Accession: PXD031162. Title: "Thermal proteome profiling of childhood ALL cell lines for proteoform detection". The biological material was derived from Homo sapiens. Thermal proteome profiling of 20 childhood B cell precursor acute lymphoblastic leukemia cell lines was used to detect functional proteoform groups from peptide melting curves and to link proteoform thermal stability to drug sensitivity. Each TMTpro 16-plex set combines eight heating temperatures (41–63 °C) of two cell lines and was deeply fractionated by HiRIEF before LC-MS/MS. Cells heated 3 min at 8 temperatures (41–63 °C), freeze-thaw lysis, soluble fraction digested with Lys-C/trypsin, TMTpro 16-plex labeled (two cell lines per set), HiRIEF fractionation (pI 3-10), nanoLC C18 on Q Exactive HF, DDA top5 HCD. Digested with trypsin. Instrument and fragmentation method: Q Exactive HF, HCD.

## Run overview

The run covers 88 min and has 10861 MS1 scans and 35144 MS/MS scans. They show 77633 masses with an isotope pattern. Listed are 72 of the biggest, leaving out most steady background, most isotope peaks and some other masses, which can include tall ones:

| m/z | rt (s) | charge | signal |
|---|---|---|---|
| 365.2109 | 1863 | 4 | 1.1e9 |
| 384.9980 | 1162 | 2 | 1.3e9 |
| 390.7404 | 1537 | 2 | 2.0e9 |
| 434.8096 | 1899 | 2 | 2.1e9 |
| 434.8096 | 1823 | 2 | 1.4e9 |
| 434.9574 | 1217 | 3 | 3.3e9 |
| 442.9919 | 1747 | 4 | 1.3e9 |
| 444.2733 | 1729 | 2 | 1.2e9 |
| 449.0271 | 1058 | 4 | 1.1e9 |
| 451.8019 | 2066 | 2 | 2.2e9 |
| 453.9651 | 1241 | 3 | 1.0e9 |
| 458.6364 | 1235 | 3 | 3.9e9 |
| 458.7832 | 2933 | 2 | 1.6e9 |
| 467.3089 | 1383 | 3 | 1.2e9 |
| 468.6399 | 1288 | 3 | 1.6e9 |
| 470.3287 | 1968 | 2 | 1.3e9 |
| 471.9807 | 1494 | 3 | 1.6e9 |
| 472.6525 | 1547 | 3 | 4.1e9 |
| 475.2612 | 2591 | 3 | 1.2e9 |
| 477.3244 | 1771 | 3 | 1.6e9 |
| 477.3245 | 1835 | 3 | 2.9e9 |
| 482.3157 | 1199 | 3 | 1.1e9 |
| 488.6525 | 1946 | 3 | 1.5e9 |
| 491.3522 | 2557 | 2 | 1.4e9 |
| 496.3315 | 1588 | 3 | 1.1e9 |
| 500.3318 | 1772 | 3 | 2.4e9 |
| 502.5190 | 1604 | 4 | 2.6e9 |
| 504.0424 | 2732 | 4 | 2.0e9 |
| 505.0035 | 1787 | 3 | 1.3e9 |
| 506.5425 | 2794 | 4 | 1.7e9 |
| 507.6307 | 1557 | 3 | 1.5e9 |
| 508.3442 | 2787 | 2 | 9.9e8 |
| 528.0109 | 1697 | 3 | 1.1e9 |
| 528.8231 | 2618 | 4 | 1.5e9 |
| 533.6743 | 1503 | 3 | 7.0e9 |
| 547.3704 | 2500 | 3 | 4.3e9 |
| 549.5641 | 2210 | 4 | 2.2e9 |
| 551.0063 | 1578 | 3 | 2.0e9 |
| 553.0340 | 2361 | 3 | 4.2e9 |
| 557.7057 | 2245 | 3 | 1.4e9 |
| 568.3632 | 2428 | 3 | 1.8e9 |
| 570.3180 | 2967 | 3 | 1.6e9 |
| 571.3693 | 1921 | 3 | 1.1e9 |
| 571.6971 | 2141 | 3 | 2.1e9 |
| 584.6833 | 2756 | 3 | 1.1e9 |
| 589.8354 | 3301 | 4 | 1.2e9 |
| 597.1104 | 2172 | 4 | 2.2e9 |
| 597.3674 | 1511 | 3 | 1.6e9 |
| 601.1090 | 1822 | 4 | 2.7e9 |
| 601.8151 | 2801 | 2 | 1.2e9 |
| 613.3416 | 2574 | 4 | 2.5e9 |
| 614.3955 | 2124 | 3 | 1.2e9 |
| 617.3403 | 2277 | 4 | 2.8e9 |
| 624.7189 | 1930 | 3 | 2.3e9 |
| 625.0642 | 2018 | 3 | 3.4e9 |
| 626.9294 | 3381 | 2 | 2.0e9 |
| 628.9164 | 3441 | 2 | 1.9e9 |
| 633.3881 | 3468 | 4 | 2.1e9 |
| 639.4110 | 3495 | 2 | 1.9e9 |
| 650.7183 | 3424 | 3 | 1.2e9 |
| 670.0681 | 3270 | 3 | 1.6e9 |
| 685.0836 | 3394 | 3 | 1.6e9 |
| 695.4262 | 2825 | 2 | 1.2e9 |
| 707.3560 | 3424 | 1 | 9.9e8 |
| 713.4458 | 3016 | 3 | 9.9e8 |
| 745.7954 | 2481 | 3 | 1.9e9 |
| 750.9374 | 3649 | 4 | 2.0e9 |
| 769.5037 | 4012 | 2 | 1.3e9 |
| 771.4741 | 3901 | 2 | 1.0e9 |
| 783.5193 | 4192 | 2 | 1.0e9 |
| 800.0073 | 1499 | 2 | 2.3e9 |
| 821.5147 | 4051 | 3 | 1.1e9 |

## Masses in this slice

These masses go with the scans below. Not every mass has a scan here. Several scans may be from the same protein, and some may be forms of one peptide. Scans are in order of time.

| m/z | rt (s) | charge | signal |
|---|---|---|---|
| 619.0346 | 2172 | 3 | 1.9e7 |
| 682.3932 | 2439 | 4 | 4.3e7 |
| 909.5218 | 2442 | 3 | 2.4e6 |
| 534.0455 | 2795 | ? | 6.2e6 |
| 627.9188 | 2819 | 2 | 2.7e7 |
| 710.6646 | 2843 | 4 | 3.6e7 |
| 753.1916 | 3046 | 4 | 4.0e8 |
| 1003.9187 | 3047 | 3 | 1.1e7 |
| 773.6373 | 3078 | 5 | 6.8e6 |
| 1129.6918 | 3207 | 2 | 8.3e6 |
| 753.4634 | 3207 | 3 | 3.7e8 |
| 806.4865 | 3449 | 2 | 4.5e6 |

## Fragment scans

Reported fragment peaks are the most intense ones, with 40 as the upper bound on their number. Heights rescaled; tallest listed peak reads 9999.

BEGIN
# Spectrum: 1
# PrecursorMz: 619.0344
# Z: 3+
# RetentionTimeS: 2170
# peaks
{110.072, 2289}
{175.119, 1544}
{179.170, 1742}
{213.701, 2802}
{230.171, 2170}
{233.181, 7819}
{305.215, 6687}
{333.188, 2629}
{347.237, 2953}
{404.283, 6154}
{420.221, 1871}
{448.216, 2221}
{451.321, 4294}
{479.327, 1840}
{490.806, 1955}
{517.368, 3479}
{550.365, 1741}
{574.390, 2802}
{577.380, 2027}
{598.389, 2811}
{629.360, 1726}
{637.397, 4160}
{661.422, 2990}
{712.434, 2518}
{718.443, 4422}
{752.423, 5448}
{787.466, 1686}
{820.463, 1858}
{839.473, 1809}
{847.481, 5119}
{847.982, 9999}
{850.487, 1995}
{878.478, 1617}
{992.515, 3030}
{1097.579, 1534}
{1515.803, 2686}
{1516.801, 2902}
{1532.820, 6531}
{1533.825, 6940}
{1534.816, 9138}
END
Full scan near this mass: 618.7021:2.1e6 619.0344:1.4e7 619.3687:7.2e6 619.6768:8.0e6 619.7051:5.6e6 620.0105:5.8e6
Fragment assignments: y1 +K[+304.2071] = 451.321 | y2 +F = 598.389 | y3 +N = 712.434 | b3++ +[+304.2071]-K[+304.2071]NE = 490.806 | b5++ +YN = 629.360 | tag ion = 305.215
Best match: [+304.2071]-K[+304.2071]NEYNFK[+304.2071]
Chance of being right: 90%
Runners-up: none in contention

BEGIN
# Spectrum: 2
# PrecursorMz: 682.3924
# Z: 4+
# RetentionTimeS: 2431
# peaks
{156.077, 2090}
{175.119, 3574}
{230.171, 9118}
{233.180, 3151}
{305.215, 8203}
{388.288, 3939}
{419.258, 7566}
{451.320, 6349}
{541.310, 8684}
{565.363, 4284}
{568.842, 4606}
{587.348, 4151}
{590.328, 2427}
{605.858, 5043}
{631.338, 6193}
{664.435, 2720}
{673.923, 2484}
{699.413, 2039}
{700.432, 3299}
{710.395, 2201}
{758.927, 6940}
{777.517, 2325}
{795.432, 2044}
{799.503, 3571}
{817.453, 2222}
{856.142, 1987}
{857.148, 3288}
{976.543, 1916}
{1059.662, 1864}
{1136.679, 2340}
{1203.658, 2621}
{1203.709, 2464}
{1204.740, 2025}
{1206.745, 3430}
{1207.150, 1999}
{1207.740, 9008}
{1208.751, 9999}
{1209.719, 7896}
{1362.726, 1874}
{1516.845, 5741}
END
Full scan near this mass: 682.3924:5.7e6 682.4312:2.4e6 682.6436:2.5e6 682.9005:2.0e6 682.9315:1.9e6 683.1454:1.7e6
Fragment assignments: y1 +R = 175.119 | y5 = 541.310 | y7 +YK[+304.2071] = 1136.679 | y7++ = 568.842 | y10++ +PAD = 710.395 | y11 +P = 1516.845 | y11++ = 758.927 | y13+++ +FK[+304.2071] = 699.413 | b1 +[+304.2071]-N = 419.258 | b3 +PD = 631.338 | b5++ +FK[+304.2071] = 605.858 | internal PPADYK[+304.2071] = 976.543 | tag ion = 305.215
Best match: [+304.2071]-NPDFK[+304.2071]PPADYK[+304.2071]PPATR
Chance of being right: 90%
Runners-up: none in contention

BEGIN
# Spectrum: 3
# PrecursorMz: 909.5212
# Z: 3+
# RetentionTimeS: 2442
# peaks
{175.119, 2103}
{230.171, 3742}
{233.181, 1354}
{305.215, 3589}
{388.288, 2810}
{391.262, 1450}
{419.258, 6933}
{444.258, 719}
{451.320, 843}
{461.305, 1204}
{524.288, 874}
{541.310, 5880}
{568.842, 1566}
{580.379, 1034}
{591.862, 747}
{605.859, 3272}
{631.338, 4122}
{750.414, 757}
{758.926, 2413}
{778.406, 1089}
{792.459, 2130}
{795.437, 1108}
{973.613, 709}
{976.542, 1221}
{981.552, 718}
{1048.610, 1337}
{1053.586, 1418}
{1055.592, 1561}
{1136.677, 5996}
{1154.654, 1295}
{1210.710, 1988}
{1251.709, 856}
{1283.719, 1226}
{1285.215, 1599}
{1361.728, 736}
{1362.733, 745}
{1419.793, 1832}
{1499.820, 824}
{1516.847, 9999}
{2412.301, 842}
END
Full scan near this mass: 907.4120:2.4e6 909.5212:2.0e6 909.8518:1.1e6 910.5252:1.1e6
The same neutral mass as scan 2, at another charge and at about the same time. Recurring here: scan 2's b3, b5++, y1, y5, y7, y7++, y11 and y11++.
Fragment assignments: y1 +R = 175.119 | y4 +PAT = 444.258 | y5 +P = 541.310 | y6 +K[+304.2071] = 973.613 | y7 +Y = 1136.677 | y7++ = 568.842 | y8 +D = 1251.709 | y10 +PA = 1419.793 | y11 +P = 1516.847 | y11++ = 758.926 | y13++ +FK[+304.2071] = 1048.610 | y15++ +PD = 1154.654 | b1 +[+304.2071]-N = 419.258 | b3 +PD = 631.338 | b4 +F = 778.406 | b5 +K[+304.2071] = 1210.710 | b5++ = 605.859 | y5-NH3 = 524.288 | y11-NH3 = 1499.820 | y11-NH3++ = 750.414 | a1 = 391.262 | internal FK[+304.2071] = 580.379 | internal PDFK[+304.2071] = 792.459 | internal PPADYK[+304.2071] = 976.542 | tag ion = 305.215
Best match: [+304.2071]-NPDFK[+304.2071]PPADYK[+304.2071]PPATR
Chance of being right: 99%
Runners-up: none in contention

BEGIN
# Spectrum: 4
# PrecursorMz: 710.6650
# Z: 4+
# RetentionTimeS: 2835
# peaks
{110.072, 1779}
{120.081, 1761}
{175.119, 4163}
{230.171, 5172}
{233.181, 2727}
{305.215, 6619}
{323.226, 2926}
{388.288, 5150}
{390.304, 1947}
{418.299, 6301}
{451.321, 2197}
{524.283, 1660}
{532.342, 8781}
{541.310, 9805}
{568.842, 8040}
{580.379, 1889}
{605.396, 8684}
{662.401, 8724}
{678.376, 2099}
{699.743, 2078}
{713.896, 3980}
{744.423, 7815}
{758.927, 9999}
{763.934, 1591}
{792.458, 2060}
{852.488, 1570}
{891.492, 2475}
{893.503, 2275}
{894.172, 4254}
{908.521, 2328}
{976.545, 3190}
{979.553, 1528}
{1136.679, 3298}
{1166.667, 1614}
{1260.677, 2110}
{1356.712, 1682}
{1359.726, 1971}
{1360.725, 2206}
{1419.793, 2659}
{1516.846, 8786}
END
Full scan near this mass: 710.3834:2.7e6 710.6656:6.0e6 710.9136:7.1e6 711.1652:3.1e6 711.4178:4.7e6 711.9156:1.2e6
Against scan 3, this peptide measures about 113.09 Da heavier. The peaks in common include scan 3's y1, y5, y7, y7++, y10, y11 and y11++. Moved by the same mass, divided by the ion's charge: scan 3's b1 to 532.342 (b2 here), b3 to 744.423 (b4 here), b4 to 891.492 (b5 here), b5++ to 662.401 (b6++ here).
Fragment assignments: y1 +R = 175.119 | y5 = 541.310 | y7 +YK[+304.2071] = 1136.679 | y7++ = 568.842 | y10 +PAD = 1419.793 | y11 +P = 1516.846 | y11++ = 758.927 | b1 +[+304.2071]-L = 418.299 | b2 +N = 532.342 | b4 +PD = 744.423 | b5 +F = 891.492 | b6++ +K[+304.2071] = 662.401 | b10++ = 852.488 | y5-NH3 = 524.283 | a1 = 390.304 | internal FK[+304.2071] = 580.379 | internal PDFK[+304.2071] = 792.458 | internal PPADYK[+304.2071] = 976.545 | F immonium = 120.081 | tag ion = 305.215
Best match: [+304.2071]-LNPDFK[+304.2071]PPADYK[+304.2071]PPATR
Chance of being right: 99%
Runners-up: none in contention

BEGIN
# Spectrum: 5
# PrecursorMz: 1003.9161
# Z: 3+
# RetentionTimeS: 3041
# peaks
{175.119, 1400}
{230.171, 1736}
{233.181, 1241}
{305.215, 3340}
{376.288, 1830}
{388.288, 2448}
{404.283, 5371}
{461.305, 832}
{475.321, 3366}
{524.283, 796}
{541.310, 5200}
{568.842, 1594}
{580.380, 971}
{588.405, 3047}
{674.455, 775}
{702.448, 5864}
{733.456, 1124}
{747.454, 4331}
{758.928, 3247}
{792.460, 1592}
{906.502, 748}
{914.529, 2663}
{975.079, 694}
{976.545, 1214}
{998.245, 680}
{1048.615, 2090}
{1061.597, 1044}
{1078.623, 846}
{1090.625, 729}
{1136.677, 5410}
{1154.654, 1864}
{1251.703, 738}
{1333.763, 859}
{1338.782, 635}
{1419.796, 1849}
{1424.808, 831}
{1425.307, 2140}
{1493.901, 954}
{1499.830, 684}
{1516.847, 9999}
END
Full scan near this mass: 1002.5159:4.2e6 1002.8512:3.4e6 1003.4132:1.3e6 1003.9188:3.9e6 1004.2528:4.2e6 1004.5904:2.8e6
Compared with scan 4, this peptide measures about 170.10 Da heavier. Shared peaks include that scan's y1, y5, y7, y7++, y10, y11 and y11++. Shifted by that mass, divided by the ion's charge: scan 4's b1 to 588.405 (b3 here), b2 to 702.448 (b4 here), b4 to 914.529 (b6 here), b5 to 1061.597 (b7 here), b6++ to 747.454 (b8++ here).
Fragment assignments: y1 +R = 175.119 | y5 = 541.310 | y7 +YK[+304.2071] = 1136.677 | y7++ = 568.842 | y8 +D = 1251.703 | y10 +PA = 1419.796 | y11 +P = 1516.847 | y11++ = 758.928 | y12++ +K[+304.2071] = 975.079 | y13++ +F = 1048.615 | y15++ +PD = 1154.654 | b1 +[+304.2071]-V = 404.283 | b2 +A = 475.321 | b3 +L = 588.405 | b4 +N = 702.448 | b6 +PD = 914.529 | b7 +F = 1061.597 | b8 +K[+304.2071] = 1493.901 | b8++ = 747.454 | y5-NH3 = 524.283 | y11-NH3 = 1499.830 | a1 = 376.288 | a4 = 674.455 | prec-NH3+++ = 998.245 | internal FK[+304.2071] = 580.380 | internal PDFK[+304.2071] = 792.460 | internal PPADYK[+304.2071] = 976.545 | tag ion = 305.215
Best match: [+304.2071]-VALNPDFK[+304.2071]PPADYK[+304.2071]PPATR
Chance of being right: 99%
Runners-up: none in contention

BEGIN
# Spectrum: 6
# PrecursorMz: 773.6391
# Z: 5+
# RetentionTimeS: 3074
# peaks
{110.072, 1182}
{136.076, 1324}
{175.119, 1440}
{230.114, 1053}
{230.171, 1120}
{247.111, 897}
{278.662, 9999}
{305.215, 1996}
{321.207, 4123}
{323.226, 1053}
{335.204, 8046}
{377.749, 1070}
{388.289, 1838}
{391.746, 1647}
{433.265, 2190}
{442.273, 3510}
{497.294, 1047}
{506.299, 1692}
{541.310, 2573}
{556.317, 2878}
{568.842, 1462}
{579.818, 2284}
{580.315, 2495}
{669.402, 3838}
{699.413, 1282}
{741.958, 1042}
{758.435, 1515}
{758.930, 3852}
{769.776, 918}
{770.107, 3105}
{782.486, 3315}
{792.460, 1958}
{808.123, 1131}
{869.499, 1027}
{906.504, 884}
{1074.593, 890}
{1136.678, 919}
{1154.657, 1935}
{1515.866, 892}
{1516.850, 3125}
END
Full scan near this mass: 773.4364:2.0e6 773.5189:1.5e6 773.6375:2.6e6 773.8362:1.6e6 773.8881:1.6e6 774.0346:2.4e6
Compared with scan 5, the neutral mass is about 854.43 Da heavier. Recurring here: that scan's y1, y5, y7, y7++, y11, y11++ and y15++.
Fragment assignments: y1 +R = 175.119 | y5 = 541.310 | y7 +YK[+304.2071] = 1136.678 | y7++ = 568.842 | y11 = 1516.850 | y11++ = 758.930 | y13+++ +FK[+304.2071] = 699.413 | y15++ +PD = 1154.657 | y15+++ = 770.107 | y16+++ +N = 808.123 | y18+++ +AL = 869.499 | b1 +[+304.2071]-H = 442.273 | b2 +N = 556.317 | b2++ = 278.662 | b3 +L = 669.402 | b3++ = 335.204 | b4 +I = 782.486 | b4++ = 391.746 | b7++ +TEM[+15.9949] = 580.315 | b5-H2O++ = 433.265 | internal M[+15.9949]V = 247.111 | internal PDFK[+304.2071] = 792.460 | H immonium = 110.072 | Y immonium = 136.076 | tag ion = 305.215
Best match: [+304.2071]-HNLITEM[+15.9949]VALNPDFK[+304.2071]PPADYK[+304.2071]PPATR
Chance of being right: 90%
Runners-up: none in contention

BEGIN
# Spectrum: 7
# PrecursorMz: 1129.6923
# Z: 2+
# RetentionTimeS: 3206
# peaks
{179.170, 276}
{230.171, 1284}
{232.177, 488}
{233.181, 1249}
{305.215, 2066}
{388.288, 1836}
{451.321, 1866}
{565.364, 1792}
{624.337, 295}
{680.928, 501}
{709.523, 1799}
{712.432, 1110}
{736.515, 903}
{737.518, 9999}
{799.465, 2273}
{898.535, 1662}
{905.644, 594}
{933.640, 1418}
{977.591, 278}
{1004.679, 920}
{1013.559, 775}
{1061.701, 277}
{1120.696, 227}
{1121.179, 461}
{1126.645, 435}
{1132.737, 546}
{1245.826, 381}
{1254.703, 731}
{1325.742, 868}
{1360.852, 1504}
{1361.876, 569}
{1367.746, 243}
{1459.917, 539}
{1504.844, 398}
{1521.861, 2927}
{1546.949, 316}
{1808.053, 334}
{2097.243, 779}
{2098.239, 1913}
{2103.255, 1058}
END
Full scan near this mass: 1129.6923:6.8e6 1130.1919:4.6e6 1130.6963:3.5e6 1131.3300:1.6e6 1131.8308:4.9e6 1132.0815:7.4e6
Fragment assignments: y1 +K[+304.2071] = 451.321 | y2 +N = 565.364 | y3 +F = 712.432 | y4 +S = 799.465 | y5 +V = 898.535 | y6 +D = 1013.559 | y7 +L = 1126.645 | y9 +GA = 1254.703 | y10 +A = 1325.742 | y12 +PV = 1521.861 | b1 +[+304.2071]-K[+304.2071] = 737.518 | b3 +PV = 933.640 | b4 +A = 1004.679 | b5 +G = 1061.701 | b6 +A = 1132.737 | b7 +L = 1245.826 | b8 +D = 1360.852 | b8++ = 680.928 | b9 +V = 1459.917 | b10 +S = 1546.949 | b12 +FN = 1808.053 | y12-NH3 = 1504.844 | a1 = 709.523 | a3 = 905.644 | prec-NH3++ = 1121.179 | tag ion = 305.215
Best match: [+304.2071]-K[+304.2071]PVAGALDVSFNK[+304.2071]
Chance of being right: 99%
Runners-up: none in contention

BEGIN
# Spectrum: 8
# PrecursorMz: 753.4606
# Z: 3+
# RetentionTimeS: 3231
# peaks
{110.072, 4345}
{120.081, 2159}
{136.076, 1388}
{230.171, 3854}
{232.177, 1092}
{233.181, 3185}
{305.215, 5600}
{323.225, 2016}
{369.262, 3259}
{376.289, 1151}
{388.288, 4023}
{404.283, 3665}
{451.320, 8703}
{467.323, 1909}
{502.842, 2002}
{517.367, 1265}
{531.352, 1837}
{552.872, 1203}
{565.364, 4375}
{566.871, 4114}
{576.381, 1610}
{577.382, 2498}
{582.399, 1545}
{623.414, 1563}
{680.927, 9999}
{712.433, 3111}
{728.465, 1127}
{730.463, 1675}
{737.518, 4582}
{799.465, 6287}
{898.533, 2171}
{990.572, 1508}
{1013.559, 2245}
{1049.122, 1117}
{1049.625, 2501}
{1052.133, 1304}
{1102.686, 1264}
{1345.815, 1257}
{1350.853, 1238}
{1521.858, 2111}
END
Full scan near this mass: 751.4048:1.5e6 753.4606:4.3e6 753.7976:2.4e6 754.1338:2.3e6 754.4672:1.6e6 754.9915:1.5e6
Same neutral mass as scan 7, at another charge and at about the same time. Shared peaks include scan 7's b8++, y1, y2, y3, y4, y5, y6 and y12.
Fragment assignments: y1 +K[+304.2071] = 451.320 | y2 +N = 565.364 | y3 +F = 712.433 | y4 +S = 799.465 | y5 +V = 898.533 | y6 +D = 1013.559 | y12 = 1521.858 | b1 +[+304.2071]-K[+304.2071] = 737.518 | b1++ = 369.262 | b3++ +PV = 467.323 | b4++ +A = 502.842 | b5++ +G = 531.352 | b6++ +A = 566.871 | b7++ +L = 623.414 | b8++ +D = 680.927 | b9++ +V = 730.463 | F immonium = 120.081 | tag ion = 305.215
Best match: [+304.2071]-K[+304.2071]PVAGALDVSFNK[+304.2071]
Chance of being right: 99%
Runners-up: none in contention

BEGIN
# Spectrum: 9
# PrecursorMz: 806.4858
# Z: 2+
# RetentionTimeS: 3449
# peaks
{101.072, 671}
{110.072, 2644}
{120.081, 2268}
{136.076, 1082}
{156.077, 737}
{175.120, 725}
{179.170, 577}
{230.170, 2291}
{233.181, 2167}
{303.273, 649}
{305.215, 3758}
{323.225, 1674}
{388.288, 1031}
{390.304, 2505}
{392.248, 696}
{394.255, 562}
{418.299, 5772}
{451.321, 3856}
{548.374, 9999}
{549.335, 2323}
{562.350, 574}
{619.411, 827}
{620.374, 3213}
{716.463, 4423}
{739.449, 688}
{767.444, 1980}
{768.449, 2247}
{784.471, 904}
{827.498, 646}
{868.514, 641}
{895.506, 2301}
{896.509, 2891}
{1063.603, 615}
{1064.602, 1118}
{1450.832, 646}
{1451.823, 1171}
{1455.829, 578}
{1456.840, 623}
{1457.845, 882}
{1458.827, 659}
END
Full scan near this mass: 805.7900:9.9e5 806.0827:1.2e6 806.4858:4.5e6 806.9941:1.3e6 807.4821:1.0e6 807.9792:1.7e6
Fragment assignments: no ion series assigned
Best match: unassigned

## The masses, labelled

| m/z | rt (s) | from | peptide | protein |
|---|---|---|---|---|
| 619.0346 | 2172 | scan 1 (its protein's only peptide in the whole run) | [+304.2071]-K[+304.2071]NEYNFK[+304.2071] | KIF15 (rests on one peptide) |
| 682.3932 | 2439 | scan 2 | [+304.2071]-NPDFK[+304.2071]PPADYK[+304.2071]PPATR | SF1 |
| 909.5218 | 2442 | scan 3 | [+304.2071]-NPDFK[+304.2071]PPADYK[+304.2071]PPATR | SF1 |
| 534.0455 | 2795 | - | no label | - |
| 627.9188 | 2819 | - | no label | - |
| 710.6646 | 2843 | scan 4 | [+304.2071]-LNPDFK[+304.2071]PPADYK[+304.2071]PPATR | SF1 |
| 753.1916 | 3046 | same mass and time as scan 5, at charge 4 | [+304.2071]-VALNPDFK[+304.2071]PPADYK[+304.2071]PPATR | SF1 |
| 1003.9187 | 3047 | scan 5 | [+304.2071]-VALNPDFK[+304.2071]PPADYK[+304.2071]PPATR | SF1 |
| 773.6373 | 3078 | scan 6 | [+304.2071]-HNLITEM[+15.9949]VALNPDFK[+304.2071]PPADYK[+304.2071]PPATR | SF1 |
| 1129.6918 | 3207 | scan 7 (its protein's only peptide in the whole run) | [+304.2071]-K[+304.2071]PVAGALDVSFNK[+304.2071] | COPS8 (rests on one peptide) |
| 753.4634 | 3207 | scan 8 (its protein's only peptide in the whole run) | [+304.2071]-K[+304.2071]PVAGALDVSFNK[+304.2071] | COPS8 (rests on one peptide) |
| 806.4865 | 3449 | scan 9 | no label | - |

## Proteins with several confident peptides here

- Scans 2, 3, 4, 5 and 6: 4 peptides of Splicing factor 1 (SF1, Q15637). These scans cover residues 110-135 of its 639 residues.